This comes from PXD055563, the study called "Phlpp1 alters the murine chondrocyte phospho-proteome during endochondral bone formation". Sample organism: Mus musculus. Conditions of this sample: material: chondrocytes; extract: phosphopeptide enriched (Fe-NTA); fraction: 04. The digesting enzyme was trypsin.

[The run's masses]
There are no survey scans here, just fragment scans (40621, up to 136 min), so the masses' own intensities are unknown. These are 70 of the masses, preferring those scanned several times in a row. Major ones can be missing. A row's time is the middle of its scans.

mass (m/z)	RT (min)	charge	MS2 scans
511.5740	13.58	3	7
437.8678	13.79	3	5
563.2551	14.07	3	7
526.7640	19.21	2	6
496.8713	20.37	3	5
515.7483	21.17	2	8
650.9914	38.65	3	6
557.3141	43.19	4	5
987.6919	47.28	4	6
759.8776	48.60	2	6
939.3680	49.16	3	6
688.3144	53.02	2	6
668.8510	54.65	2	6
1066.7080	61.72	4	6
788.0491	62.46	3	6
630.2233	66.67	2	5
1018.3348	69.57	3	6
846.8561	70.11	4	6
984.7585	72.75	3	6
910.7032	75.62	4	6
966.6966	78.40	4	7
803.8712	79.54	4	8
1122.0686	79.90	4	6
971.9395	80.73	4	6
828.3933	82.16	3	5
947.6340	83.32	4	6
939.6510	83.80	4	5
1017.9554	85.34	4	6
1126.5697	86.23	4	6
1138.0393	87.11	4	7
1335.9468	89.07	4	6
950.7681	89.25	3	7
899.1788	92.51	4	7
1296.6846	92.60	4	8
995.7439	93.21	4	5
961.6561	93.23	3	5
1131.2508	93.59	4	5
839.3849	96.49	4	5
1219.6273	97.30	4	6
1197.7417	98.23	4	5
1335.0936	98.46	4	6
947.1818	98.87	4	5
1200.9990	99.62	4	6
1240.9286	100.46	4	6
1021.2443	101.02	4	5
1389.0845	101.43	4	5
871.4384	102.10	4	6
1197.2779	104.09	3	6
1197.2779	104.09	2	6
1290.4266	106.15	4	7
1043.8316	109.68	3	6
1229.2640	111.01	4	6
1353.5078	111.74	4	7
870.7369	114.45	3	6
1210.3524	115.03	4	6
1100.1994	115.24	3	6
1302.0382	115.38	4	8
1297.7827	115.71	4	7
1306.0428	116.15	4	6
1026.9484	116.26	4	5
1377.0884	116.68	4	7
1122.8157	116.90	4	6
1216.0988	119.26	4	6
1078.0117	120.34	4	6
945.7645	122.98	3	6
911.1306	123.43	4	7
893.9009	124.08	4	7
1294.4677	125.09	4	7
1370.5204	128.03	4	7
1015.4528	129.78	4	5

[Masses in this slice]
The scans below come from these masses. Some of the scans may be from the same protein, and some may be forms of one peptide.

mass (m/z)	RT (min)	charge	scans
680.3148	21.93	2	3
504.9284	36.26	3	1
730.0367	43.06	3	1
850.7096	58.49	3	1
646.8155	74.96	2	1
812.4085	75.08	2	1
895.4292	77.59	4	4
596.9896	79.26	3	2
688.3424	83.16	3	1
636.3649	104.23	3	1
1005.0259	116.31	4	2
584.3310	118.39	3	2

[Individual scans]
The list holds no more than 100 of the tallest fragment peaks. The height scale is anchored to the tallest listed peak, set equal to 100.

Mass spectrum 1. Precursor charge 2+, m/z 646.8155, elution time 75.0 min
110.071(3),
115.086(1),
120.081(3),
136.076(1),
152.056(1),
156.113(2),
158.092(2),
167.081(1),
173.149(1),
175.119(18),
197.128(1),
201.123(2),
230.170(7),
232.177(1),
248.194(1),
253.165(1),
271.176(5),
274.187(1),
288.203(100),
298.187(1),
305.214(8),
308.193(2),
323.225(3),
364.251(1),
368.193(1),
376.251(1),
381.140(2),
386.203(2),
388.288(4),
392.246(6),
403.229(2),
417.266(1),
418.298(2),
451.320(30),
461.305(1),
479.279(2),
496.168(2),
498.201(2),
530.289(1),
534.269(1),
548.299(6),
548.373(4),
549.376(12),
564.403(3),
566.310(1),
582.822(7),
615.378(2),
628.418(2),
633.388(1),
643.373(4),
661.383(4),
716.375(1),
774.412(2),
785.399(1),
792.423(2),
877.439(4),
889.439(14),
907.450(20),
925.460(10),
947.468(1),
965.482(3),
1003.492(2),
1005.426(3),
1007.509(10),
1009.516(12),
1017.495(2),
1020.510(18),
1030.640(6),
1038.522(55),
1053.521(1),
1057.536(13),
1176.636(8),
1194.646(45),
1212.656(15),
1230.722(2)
Peak annotations: 288.203 = y2 | 907.450 = b6-H3PO4 | 175.119 = y1 | 305.214 = cleaved tag | 548.299 = b3-H3PO4 | 392.246 = b1 | 271.176 = y2-NH3 | 661.383 = b4-H3PO4 | 1005.426 = b6 | 158.092 = y1-NH3 | 792.423 = b5-H3PO4 | 386.203 = y3-NH3 | 479.279 = b2 | 403.229 = y3 | 534.269 = y4 | 364.251 = a1 | 716.375 = y6-H3PO4
Sequence: [TMTpro]-SSS[Phospho]LMDIR
P(correct): 98%
Runners-up: none

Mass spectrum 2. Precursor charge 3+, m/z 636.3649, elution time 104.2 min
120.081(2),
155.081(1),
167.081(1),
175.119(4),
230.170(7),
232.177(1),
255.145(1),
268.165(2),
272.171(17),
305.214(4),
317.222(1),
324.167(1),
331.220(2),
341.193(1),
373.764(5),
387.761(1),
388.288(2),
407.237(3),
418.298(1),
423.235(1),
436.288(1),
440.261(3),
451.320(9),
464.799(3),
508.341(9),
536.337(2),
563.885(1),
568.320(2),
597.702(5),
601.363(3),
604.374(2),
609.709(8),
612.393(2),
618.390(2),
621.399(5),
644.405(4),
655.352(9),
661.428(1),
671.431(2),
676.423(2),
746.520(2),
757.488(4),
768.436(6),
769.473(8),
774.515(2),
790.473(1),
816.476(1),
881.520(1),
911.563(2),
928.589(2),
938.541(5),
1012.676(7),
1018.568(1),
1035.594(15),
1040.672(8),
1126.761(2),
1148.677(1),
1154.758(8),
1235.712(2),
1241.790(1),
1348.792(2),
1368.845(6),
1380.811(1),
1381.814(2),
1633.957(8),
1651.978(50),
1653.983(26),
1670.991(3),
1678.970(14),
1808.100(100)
Peak annotations: 272.171 = y2 | 1035.594 = y10-H3PO4 | 655.352 = y6-H3PO4 | 1154.758 = b8 | 769.473 = b12-H3PO4 2+ | 768.436 = y7-H3PO4 | 621.399 = b9 2+ | 938.541 = y9-H3PO4 | 175.119 = y1 | 305.214 = cleaved tag | 757.488 = b4-NH3 | 644.405 = b3-NH3 | 464.799 = b6 2+ | 440.261 = y4-H3PO4 | 676.423 = b10-H2O 2+ | 746.520 = a4 | 1348.792 = y13-H3PO4 | 911.563 = b6-NH3 | 268.165 = internal LPG | 612.393 = b9-H2O 2+ | 331.220 = b3 2+ | 928.589 = b6 | 774.515 = b4 | 1235.712 = y12-H3PO4 | 568.320 = y5-H3PO4 | 1126.761 = a8 | 341.193 = y3-H3PO4 | 255.145 = y2-NH3 | 881.520 = y8-H3PO4 | 1148.677 = y11-H3PO4 | 436.288 = b5 2+ | 387.761 = b4 2+ | 1241.790 = b9 | 661.428 = b3
Sequence: [TMTpro]-RLSLPGLLSQVS[Phospho]PR
P(correct): 99%
Runners-up: none

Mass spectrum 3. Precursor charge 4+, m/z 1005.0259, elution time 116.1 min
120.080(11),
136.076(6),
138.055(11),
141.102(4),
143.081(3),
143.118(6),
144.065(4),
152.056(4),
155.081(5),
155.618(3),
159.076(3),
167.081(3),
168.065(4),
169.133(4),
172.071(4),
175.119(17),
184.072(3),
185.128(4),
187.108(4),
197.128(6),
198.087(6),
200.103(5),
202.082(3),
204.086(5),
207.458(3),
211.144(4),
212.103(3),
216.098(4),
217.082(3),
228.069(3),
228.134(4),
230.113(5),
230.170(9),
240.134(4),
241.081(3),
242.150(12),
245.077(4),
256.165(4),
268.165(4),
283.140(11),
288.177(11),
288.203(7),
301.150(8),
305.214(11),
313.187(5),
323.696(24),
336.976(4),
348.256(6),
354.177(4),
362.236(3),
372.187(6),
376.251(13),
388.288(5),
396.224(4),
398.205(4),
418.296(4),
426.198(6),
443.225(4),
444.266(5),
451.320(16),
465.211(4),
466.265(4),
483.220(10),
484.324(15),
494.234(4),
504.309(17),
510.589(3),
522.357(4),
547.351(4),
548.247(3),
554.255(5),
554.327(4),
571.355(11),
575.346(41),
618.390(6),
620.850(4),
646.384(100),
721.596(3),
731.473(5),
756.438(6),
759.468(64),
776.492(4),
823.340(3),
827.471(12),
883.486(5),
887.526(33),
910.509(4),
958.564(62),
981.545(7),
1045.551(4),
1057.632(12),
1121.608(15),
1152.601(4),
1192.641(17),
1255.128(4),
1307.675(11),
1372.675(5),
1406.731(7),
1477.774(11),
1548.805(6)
Peak annotations: 646.384 = b4 | 759.468 = b5 | 958.564 = b7 | 575.346 = b3 | 887.526 = b6 | 504.309 = b2 | 175.119 = y1 | 484.324 = y4 | 376.251 = b1 | 1057.632 = b8 | 827.471 = y8 | 242.150 = internal LQ | 283.140 = internal VNS-H2O | 571.355 = y5 | 305.214 = cleaved tag | 301.150 = internal VNS | 981.545 = y10-CH4SO | 288.203 = y2 | 372.187 = internal AVNS | 348.256 = a1 | 756.438 = y7 | 197.128 = internal PV | 198.087 = internal QS-H2O | 618.390 = a4 | 200.103 = internal QA | 313.187 = internal ALQ | 230.113 = internal AAS | 731.473 = a5 | 169.133 = internal PV-CO | 185.128 = internal AL | 1045.551 = y10 | 910.509 = y9-CH4SO | 256.165 = internal AAL | 172.071 = internal GN | 187.108 = internal SV | 547.351 = a3 | 554.327 = y5-NH3 | 228.134 = internal VQ | 216.098 = internal QS | 184.072 = internal NS-H2O | 159.076 = internal AS | 202.082 = internal NS | 143.081 = internal AA | 212.103 = internal AAS-H2O
Sequence: [TMTpro]-AQAALQAVNSVQSGNLALAASAAAVDAGM[Oxidation]AM[Oxidation]AGQSPVLR
P(correct): 90%
Runners-up: none

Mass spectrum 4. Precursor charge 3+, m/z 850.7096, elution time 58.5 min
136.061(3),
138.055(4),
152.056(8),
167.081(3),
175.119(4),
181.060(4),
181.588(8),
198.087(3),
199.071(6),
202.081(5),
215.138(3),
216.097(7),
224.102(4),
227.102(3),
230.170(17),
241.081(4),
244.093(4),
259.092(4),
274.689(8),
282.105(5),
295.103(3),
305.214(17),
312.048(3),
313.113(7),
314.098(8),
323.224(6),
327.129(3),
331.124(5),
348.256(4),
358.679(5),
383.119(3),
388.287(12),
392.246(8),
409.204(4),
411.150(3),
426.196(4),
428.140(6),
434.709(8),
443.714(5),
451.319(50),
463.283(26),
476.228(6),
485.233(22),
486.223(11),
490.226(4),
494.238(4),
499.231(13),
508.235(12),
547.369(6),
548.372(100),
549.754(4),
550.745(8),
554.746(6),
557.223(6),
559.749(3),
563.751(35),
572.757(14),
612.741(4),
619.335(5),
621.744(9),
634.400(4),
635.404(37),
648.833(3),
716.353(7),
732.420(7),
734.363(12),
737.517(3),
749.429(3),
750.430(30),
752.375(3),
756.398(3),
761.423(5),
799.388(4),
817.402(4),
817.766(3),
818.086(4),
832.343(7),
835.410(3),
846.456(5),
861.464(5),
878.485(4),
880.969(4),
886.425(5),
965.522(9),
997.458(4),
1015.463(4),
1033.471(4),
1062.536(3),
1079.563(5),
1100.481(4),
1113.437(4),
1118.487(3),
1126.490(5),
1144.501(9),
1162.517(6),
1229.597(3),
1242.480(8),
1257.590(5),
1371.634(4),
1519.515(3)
Peak annotations: 548.372 = y2 | 451.319 = y1 | 635.404 = y3 | 750.430 = y4 | 463.283 = b2 | 305.214 = cleaved tag | 734.363 = b5-H3PO4 | 965.522 = y6 | 274.689 = y2 2+ | 392.246 = b1 | 313.113 = internal SQD-H2O | 832.343 = b5 | 732.420 = y4-H2O | 861.464 = y5-NH3 | 619.335 = b4-H3PO4 | 331.124 = internal SQD | 1079.563 = y7 | 878.485 = y5 | 1062.536 = y7-NH3 | 835.410 = b6-H3PO4
Sequence: [TMTpro]-SASS[Phospho]DTS[Phospho]EELNSQDSPK[TMTpro]
P(correct): 50%
Runners-up: [TMTpro]-SAS[Phospho]SDTS[Phospho]EELNSQDSPK[TMTpro] (30%); [TMTpro]-SASSDT[Phospho]S[Phospho]EELNSQDSPK[TMTpro] (15%)
Too few site-determining ions to place the modification firmly.

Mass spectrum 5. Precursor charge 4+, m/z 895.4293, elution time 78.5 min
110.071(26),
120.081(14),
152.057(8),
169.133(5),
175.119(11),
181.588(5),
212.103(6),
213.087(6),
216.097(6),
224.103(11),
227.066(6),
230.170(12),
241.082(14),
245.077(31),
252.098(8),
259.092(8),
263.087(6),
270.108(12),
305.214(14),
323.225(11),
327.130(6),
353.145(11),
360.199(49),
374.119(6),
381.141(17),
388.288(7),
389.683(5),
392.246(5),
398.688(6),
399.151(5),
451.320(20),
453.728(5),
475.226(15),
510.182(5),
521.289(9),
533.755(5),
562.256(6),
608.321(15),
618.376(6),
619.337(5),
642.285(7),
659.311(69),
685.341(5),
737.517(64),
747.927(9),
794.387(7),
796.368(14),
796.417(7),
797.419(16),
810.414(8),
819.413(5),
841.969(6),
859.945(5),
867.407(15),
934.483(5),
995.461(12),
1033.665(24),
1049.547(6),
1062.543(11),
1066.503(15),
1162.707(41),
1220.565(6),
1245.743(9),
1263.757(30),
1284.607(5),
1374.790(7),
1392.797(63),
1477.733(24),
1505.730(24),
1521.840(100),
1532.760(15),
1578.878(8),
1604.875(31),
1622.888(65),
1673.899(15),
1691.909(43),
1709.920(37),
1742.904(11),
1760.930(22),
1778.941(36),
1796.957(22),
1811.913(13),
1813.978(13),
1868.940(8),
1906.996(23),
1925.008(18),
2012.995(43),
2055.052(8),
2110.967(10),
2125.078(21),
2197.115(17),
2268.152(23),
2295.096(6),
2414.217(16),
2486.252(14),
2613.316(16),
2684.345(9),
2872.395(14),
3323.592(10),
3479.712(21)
Peak annotations: 659.311 = y6 | 360.199 = y3 | 2012.995 = b18-H3PO4 | 110.071 = imm H | 2268.152 = b21-H3PO4 | 2197.115 = b20-H3PO4 | 475.226 = y4 | 1532.760 = b12 | 1066.503 = y10 | 608.321 = b3 | 867.407 = y8 | 2486.252 = b23-H3PO4 | 305.214 = cleaved tag | 120.081 = imm F | 796.368 = y7 | 1811.913 = b15-H3PO4 | 995.461 = y9 | 175.119 = y1 | 1742.904 = b14 | 2110.967 = b18 | 521.289 = b2 | 1868.940 = b16-H3PO4 | 642.285 = y6-NH3 | 398.688 = y7 2+ | 2295.096 = b20 | 1220.565 = b9 | 562.256 = y5 | 392.246 = b1 | 1284.607 = y12 | 389.683 = y7-H2O 2+ | 533.755 = y10 2+ | 819.413 = b5
Sequence: [TMTpro]-SESPNSQADVGRPLS[Phospho]GSGIAAFAQAHPSN[Deamidated]GQR
P(correct): 90%
Runners-up: none

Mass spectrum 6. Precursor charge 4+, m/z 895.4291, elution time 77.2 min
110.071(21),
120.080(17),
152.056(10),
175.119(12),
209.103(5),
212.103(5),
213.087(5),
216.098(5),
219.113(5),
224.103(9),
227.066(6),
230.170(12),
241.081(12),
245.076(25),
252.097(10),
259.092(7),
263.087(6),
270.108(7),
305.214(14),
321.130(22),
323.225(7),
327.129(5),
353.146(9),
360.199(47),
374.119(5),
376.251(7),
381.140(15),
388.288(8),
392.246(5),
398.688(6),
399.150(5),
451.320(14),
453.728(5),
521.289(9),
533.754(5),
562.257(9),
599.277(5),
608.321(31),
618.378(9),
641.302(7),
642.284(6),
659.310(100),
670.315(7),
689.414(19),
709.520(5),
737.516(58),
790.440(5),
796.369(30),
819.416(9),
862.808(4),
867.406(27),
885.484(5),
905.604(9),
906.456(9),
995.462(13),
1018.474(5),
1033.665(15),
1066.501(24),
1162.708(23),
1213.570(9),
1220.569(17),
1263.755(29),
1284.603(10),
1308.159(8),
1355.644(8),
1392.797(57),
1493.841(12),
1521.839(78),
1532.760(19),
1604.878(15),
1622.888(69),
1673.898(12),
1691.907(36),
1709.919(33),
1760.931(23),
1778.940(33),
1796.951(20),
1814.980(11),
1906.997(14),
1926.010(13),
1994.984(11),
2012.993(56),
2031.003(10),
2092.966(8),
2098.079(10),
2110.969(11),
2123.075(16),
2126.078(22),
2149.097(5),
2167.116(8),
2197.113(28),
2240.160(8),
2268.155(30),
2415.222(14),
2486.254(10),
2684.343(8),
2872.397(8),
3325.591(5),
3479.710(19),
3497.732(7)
The same precursor as scan 5. A modification may sit on another residue here, which would move the fragments between the two sites. Shared peaks include that scan's b1, b2, b3, b5, b9, b12, y1 and y3.
Peak annotations: 2012.993 = b18-H2O | 360.199 = y3 | 608.321 = b3 | 2268.155 = b21-H2O | 2197.113 = b20-H2O | 2126.078 = b19-H2O | 110.071 = imm H | 1532.760 = b12 | 1220.569 = b9 | 120.080 = imm F | 2415.222 = b22-H2O | 305.214 = cleaved tag | 175.119 = y1 | 2031.003 = b18 | 2486.254 = b23-H2O | 906.456 = b6 | 819.416 = b5 | 521.289 = b2 | 1308.159 = b24-NH3 2+ | 641.302 = y6-H3PO4 | 392.246 = b1
Sequence: [TMTpro]-SESPNSQADVGRPLSGSGIAAFAQAHPS[Phospho]N[Deamidated]GQR
P(correct): 85%
Runners-up: something else (15%)

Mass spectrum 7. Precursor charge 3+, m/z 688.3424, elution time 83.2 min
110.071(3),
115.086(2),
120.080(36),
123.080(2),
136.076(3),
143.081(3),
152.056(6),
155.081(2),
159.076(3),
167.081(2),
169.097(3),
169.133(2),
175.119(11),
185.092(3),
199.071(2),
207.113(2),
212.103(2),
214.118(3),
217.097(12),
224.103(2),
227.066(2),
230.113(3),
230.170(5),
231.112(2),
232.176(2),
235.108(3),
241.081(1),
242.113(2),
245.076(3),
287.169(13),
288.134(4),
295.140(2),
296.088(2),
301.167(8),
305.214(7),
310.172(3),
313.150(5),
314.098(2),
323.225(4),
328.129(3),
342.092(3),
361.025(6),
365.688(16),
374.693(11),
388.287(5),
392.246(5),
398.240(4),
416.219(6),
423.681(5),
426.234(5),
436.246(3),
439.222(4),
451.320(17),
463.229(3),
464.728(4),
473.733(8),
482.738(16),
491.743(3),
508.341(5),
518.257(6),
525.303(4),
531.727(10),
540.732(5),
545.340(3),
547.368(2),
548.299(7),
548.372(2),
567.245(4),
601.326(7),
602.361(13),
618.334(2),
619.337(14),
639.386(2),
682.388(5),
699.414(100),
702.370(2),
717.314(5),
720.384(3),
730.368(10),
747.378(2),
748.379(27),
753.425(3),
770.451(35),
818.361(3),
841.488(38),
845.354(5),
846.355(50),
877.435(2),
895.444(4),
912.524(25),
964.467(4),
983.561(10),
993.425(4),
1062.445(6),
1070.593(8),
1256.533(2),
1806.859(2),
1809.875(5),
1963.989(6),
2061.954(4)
Peak annotations: 699.414 = y7 | 846.355 = b5 | 841.488 = y9 | 120.080 = imm F | 770.451 = y8 | 748.379 = b5-H3PO4 | 912.524 = y10 | 619.337 = b4-H3PO4 | 602.361 = y6 | 217.097 = internal FS-H2O | 175.119 = y1 | 983.561 = y11 | 1070.593 = y12 | 305.214 = cleaved tag | 548.299 = b3-H3PO4 | 1062.445 = b7-H2O | 426.234 = internal PGSAL | 717.314 = b4 | 313.150 = internal APGS | 392.246 = b1 | 682.388 = y7-NH3 | 895.444 = b6-H3PO4 | 993.425 = b6 | 525.303 = internal PGSALV | 545.340 = y5 | 235.108 = internal FS | 230.113 = internal SAA | 159.076 = internal SA | 169.097 = internal AP | 818.361 = a5 | 214.118 = internal AAA | 753.425 = y8-NH3 | 143.081 = internal AA | 242.113 = internal PGS | 115.086 = internal AA-CO | 212.103 = internal SAA-H2O | 224.103 = internal PGS-H2O | 155.081 = internal PG | 207.113 = internal FS-CO
Sequence: [TMTpro]-SS[Phospho]SAEFSAAAAPGSALVR
P(correct): 50%
Runners-up: [TMTpro]-SSS[Phospho]AEFSAAAAPGSALVR (45%)
Too few site-determining ions to place the modification firmly.

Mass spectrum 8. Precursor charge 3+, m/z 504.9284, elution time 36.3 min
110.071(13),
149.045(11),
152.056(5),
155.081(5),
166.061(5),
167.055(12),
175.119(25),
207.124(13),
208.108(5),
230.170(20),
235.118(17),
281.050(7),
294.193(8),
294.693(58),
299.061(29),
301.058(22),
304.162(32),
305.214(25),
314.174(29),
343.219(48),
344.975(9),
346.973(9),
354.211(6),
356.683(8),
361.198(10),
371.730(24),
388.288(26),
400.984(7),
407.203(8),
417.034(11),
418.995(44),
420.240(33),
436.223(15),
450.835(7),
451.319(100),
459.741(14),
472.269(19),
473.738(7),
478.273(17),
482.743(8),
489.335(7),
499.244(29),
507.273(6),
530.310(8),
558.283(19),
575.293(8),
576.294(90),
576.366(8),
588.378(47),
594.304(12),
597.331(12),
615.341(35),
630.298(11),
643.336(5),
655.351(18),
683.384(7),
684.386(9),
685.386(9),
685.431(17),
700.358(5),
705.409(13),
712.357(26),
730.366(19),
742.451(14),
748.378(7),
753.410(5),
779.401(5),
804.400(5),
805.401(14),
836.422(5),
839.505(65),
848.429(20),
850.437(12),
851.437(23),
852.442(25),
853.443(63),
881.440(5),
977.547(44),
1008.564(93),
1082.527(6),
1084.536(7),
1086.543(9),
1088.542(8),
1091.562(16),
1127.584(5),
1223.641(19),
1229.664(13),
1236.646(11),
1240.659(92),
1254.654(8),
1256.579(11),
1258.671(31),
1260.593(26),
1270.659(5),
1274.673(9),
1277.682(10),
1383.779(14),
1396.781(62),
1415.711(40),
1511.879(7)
Peak annotations: 451.319 = y1 | 576.294 = b3-H3PO4 | 839.505 = y5 | 294.693 = y2 2+ | 343.219 = y3 2+ | 588.378 = y2 | 420.240 = b1 | 305.214 = cleaved tag | 371.730 = y4 2+ | 730.366 = b5-H3PO4 | 472.269 = parent-H3PO4 3+ | 685.431 = y3 | 742.451 = y4 | 110.071 = imm H | 482.743 = b7-H3PO4 2+ | 507.273 = b2
Sequence: [TMTpro]-DSS[Phospho]PGPHK[TMTpro]
P(correct): 98%
Runners-up: none

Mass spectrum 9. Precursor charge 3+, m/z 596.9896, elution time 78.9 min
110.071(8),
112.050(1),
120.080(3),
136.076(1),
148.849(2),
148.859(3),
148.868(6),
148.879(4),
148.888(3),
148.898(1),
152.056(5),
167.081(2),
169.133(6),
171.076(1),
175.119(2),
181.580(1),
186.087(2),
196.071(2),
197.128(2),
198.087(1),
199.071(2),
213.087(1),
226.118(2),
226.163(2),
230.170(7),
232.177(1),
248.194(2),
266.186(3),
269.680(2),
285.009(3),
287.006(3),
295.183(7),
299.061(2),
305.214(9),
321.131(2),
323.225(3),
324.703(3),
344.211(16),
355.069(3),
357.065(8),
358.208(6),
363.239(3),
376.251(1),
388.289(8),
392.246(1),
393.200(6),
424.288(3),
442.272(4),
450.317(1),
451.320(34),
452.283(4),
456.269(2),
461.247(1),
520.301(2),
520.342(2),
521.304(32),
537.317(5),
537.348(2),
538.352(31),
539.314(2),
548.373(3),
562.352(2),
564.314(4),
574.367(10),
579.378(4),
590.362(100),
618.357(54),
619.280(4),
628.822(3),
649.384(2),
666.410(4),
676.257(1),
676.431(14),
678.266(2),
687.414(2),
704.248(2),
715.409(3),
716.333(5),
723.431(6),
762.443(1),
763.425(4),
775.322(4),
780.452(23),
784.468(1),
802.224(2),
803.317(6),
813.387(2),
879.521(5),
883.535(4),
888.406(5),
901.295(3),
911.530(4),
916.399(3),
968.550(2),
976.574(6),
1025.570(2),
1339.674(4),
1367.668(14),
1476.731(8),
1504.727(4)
Peak annotations: 618.357 = b3-H3PO4 | 451.320 = y1 | 521.304 = b2-H3PO4 | 538.352 = y2 | 780.452 = y5 | 305.214 = cleaved tag | 976.574 = y7 | 723.431 = y4 | 716.333 = b3 | 879.521 = y6 | 537.317 = y8 2+ | 452.283 = b1 | 619.280 = b2 | 666.410 = y3 | 911.530 = b6-H3PO4 | 763.425 = y5-NH3 | 424.288 = a1 | 120.080 = imm F | 715.409 = b4-H3PO4 | 324.703 = y3-H2O 2+ | 649.384 = y3-NH3 | 813.387 = b4 | 520.342 = y2-H2O | 968.550 = b7-H3PO4 | 269.680 = y2 2+ | 1025.570 = b8-H3PO4 | 226.163 = y1 2+ | 762.443 = y5-H2O
Sequence: [TMTpro]-FS[Phospho]PPPVGGQSK[TMTpro]
P(correct): 99%
Runners-up: none

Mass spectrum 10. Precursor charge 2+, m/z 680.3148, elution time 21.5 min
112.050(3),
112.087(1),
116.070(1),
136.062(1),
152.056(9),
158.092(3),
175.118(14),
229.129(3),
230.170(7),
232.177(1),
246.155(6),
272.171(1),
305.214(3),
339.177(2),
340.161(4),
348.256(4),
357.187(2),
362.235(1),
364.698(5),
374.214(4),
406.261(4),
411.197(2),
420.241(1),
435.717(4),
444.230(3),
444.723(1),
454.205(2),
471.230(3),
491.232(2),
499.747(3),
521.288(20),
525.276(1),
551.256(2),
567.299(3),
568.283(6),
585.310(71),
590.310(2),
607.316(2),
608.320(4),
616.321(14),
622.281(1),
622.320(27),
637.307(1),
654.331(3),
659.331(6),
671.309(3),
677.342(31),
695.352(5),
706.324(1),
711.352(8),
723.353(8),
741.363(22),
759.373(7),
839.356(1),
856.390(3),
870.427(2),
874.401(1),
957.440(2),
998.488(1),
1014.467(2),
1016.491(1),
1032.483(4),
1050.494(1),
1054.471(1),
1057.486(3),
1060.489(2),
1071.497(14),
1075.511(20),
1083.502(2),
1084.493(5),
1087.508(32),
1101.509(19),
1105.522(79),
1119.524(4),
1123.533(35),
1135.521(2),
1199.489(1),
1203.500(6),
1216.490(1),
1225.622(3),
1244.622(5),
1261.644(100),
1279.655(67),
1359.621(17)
Peak annotations: 585.310 = y5 | 677.342 = b4-H3PO4 | 741.363 = y7-H3PO4 | 521.288 = b2 | 1359.621 = parent | 175.118 = y1 | 246.155 = y2 | 568.283 = y5-NH3 | 406.261 = b1 | 374.214 = y3 | 340.161 = internal PNQ | 608.320 = b3 | 856.390 = y8-H3PO4 | 471.230 = y4-NH3 | 305.214 = cleaved tag | 654.331 = y6-H3PO4 | 671.309 = parent-H2O 2+ | 158.092 = y1-NH3 | 229.129 = y2-NH3 | 590.310 = b3-H2O | 411.197 = internal PNQA | 357.187 = y3-NH3 | 112.087 = imm R-NH3 | 1016.491 = b7-H3PO4
Sequence: [TMTpro]-TDSS[Phospho]PNQAR
P(correct): 99%
Runners-up: none

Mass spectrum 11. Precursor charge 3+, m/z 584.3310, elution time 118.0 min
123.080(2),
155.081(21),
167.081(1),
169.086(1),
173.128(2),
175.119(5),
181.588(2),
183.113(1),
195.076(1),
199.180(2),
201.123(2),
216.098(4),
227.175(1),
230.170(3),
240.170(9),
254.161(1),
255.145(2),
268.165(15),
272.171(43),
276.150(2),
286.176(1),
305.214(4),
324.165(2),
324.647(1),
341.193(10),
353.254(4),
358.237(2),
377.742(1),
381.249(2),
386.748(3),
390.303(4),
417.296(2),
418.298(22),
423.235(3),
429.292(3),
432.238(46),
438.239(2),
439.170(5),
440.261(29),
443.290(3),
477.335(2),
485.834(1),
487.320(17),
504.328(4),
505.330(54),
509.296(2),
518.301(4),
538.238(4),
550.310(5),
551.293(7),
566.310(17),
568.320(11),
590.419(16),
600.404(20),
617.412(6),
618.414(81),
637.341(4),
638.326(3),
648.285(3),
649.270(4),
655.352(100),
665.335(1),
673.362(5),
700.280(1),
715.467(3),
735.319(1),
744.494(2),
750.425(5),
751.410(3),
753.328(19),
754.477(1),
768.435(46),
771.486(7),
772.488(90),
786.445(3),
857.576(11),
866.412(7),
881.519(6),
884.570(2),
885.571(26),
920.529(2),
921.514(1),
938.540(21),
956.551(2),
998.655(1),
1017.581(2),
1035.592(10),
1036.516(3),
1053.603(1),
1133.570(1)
Against scan 2, this peptide measures about 156.10 Da lighter. The peaks in common include scan 2's y1 and y2. Shifted by that mass: scan 2's b3 to 505.330 (b2 here), b4 to 618.414 (b3 here), b6 to 772.488 (b5 here), b8 to 998.655 (b7 here).
Peak annotations: 655.352 = y6-H3PO4 | 772.488 = b5 | 618.414 = b3 | 505.330 = b2 | 768.435 = y7-H3PO4 | 272.171 = y2 | 440.261 = y4-H3PO4 | 885.571 = b6 | 418.298 = b1 | 155.081 = internal PG | 938.540 = y9-H3PO4 | 600.404 = b3-H2O | 753.328 = y6 | 487.320 = b2-H2O | 590.419 = a3 | 268.165 = internal LPG | 857.576 = a6 | 568.320 = y5-H3PO4 | 1035.592 = y10-H3PO4 | 341.193 = y3-H3PO4 | 866.412 = y7 | 881.519 = y8-H3PO4 | 175.119 = y1 | 439.170 = y3 | 518.301 = y10-H3PO4 2+ | 390.303 = a1 | 649.270 = y5-NH3 | 216.098 = internal SQ | 305.214 = cleaved tag | 538.238 = y4 | 648.285 = y5-H2O | 1036.516 = y9 | 715.467 = b4 | 255.145 = y2-NH3 | 381.249 = internal LPGL | 744.494 = a5 | 199.180 = internal LL-CO | 201.123 = internal SL | 477.335 = a2 | 173.128 = internal SL-CO | 254.161 = y2-H2O | 735.319 = y6-H2O | 324.647 = y5-H2O 2+ | 183.113 = internal SL-H2O | 998.655 = b7 | 1133.570 = y10 | 754.477 = b5-H2O | 227.175 = internal LL
Sequence: [TMTpro]-LSLPGLLSQVS[Phospho]PR
P(correct): 99%
Runners-up: none

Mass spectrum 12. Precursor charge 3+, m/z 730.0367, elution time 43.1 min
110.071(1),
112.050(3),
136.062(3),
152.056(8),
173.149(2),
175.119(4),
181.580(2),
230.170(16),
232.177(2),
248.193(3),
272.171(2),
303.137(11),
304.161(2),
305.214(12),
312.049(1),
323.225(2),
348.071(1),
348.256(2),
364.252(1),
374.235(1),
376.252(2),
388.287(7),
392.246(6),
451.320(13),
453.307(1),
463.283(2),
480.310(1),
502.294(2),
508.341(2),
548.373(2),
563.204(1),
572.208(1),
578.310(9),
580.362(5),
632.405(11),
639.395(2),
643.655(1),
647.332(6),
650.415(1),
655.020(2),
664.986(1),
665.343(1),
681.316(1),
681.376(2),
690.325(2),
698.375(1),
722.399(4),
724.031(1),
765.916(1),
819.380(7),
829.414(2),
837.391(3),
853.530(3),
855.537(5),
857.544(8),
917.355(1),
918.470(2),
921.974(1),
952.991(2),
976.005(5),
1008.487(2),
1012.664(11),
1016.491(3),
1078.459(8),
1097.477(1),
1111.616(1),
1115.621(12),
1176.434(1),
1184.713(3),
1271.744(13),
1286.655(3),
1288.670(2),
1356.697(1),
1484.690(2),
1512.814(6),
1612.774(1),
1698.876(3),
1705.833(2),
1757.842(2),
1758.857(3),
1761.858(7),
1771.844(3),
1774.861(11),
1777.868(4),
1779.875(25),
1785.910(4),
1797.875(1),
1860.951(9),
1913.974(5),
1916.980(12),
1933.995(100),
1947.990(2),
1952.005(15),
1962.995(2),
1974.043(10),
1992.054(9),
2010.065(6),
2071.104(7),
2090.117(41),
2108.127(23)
Peak annotations: 451.320 = y1 | 1271.744 = y6 | 305.214 = cleaved tag | 1012.664 = y3 | 578.310 = b3 | 1078.459 = b9-H3PO4 | 819.380 = b6-H3PO4 | 647.332 = b4-H3PO4 | 392.246 = b1 | 1512.814 = y9-H3PO4 | 580.362 = y2 | 722.399 = y8 2+ | 1184.713 = y5 | 1698.876 = y11-H3PO4 | 463.283 = b2 | 1176.434 = b9 | 724.031 = parent-H2O 3+ | 917.355 = b6 | 364.252 = a1
Sequence: [TMTpro]-SADS[Phospho]GDSGDK[TMTpro]EK[TMTpro]
P(correct): 98%
Runners-up: none

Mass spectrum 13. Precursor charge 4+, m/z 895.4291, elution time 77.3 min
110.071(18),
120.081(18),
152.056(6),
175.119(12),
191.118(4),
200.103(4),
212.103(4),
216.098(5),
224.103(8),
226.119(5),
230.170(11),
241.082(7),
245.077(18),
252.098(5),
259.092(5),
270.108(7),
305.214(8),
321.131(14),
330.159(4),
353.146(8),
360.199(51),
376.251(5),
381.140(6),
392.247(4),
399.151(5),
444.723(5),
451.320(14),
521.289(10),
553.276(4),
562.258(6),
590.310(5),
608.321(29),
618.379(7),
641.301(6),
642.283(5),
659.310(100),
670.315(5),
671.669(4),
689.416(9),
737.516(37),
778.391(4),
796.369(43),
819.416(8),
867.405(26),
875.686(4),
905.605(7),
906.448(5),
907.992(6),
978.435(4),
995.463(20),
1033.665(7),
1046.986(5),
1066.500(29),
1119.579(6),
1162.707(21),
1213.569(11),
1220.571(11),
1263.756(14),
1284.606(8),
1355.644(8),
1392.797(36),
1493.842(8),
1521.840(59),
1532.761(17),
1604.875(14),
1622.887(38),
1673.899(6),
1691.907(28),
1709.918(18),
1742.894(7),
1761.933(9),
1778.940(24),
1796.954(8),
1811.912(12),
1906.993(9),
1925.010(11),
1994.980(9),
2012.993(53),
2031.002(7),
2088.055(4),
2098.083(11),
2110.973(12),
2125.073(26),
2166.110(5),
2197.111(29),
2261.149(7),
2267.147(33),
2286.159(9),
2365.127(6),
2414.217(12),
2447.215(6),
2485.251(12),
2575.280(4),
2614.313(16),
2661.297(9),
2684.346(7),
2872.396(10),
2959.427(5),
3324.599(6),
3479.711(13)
The same precursor as scan 6 and at about the same time. The peaks in common include that scan's b3, b5, b6, b9, b12, b18, y1 and y3.
Peak annotations: 2012.993 = b18-H2O | 360.199 = y3 | 2197.111 = b20-H2O | 608.321 = b3 | 110.071 = imm H | 120.081 = imm F | 1532.761 = b12 | 2614.313 = b24-H2O | 1811.912 = b15-H2O | 175.119 = y1 | 1220.571 = b9 | 521.289 = b2 | 2286.159 = b21 | 819.416 = b5 | 305.214 = cleaved tag | 2031.002 = b18 | 1742.894 = b14 | 2261.149 = y23-H3PO4 | 641.301 = y6-H3PO4 | 2447.215 = y25-H3PO4 | 590.310 = b3-H2O | 906.448 = b6 | 2575.280 = y26-H3PO4 | 392.247 = b1
Sequence: [TMTpro]-SESPNSQADVGRPLSGSGIAAFAQAHPS[Phospho]N[Deamidated]GQR
P(correct): 90%
Runners-up: none

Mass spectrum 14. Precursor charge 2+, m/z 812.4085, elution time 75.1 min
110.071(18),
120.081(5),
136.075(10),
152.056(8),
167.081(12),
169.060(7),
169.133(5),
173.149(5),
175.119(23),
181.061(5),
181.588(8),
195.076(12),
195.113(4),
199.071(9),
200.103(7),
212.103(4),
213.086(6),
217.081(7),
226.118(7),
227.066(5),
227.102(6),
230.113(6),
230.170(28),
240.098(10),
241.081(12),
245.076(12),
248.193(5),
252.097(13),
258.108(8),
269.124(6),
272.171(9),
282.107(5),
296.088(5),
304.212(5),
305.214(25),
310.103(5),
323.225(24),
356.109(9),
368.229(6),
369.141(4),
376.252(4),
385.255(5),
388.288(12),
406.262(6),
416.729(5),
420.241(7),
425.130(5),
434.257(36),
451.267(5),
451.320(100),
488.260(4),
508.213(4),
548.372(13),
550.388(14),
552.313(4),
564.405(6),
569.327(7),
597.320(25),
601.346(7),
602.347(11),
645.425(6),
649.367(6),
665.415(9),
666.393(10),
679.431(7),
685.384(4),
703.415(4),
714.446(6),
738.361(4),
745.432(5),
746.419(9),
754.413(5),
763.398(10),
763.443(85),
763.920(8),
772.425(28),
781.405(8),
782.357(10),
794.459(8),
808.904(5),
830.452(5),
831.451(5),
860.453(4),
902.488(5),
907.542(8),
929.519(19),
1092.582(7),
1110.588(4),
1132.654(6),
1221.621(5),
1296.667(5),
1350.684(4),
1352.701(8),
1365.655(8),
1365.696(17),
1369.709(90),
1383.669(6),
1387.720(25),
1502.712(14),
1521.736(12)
Peak annotations: 763.443 = y7 | 434.257 = b1 | 305.214 = cleaved tag | 597.320 = b2 | 175.119 = y1 | 929.519 = y9-H3PO4 | 666.393 = y6 | 136.075 = imm Y | 763.398 = b4-H3PO4 | 746.419 = y7-NH3 | 1092.582 = y10-H3PO4 | 569.327 = a2 | 368.229 = y3-NH3 | 406.262 = a1 | 649.367 = y6-NH3 | 385.255 = y3 | 745.432 = y7-H2O | 860.453 = b5-H3PO4 | 552.313 = y5-NH3
Sequence: [TMTpro]-EYPS[Phospho]PPPSPLR
P(correct): 99%
Runners-up: none

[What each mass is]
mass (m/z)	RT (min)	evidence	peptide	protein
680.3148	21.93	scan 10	[TMTpro]-TDSS[Phospho]PNQAR	Ptbp1
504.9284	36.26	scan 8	[TMTpro]-DSS[Phospho]PGPHK[TMTpro]	Zfyve26
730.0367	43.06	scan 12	[TMTpro]-SADS[Phospho]GDSGDK[TMTpro]EK[TMTpro]	Lats1
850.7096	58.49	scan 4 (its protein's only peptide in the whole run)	[TMTpro]-SASS[Phospho]DTS[Phospho]EELNSQDSPK[TMTpro] (site uncertain)	Nherf1 (rests on one peptide)
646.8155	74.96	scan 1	[TMTpro]-SSS[Phospho]LMDIR	Als2
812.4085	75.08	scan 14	[TMTpro]-EYPS[Phospho]PPPSPLR	Tanc2
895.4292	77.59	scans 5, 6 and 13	[TMTpro]-SESPNSQADVGRPLSGSGIAAFAQAHPS[Phospho]N[Deamidated]GQR	Lats1
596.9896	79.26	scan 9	[TMTpro]-FS[Phospho]PPPVGGQSK[TMTpro]	Tanc2
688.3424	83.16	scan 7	[TMTpro]-SS[Phospho]SAEFSAAAAPGSALVR (site uncertain)	Zfyve26
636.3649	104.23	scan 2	[TMTpro]-RLSLPGLLSQVS[Phospho]PR	Als2
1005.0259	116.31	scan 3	[TMTpro]-AQAALQAVNSVQSGNLALAASAAAVDAGM[Oxidation]AM[Oxidation]AGQSPVLR	Ptbp1
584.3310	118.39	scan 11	[TMTpro]-LSLPGLLSQVS[Phospho]PR	Als2

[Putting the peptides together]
- Scans 1, 2 and 11: 3 peptides of Alsin (Als2, Q920R0). These scans cover residues 458-465 and 475-488 of its 1651 residues.
- Scans 3 and 10: 2 peptides of Polypyrimidine tract-binding protein 1 (Ptbp1, P17225). These scans cover residues 137-184 of its 555 residues.
- Scans 5, 6, 12 and 13: 2 peptides of Serine/threonine-protein kinase LATS1 (Lats1, Q8BYR2). These scans cover residues 202-233 and 595-606 of its 1129 residues.
- Scans 7 and 8: 2 peptides of Zinc finger FYVE domain-containing protein 26 (Zfyve26, Q5DU37). These scans cover residues 644-651 and 1752-1769 of its 2529 residues.
- Scans 9 and 14: 2 peptides of Protein TANC2 (Tanc2, A2A690). These scans cover residues 1520-1541 of its 1994 residues.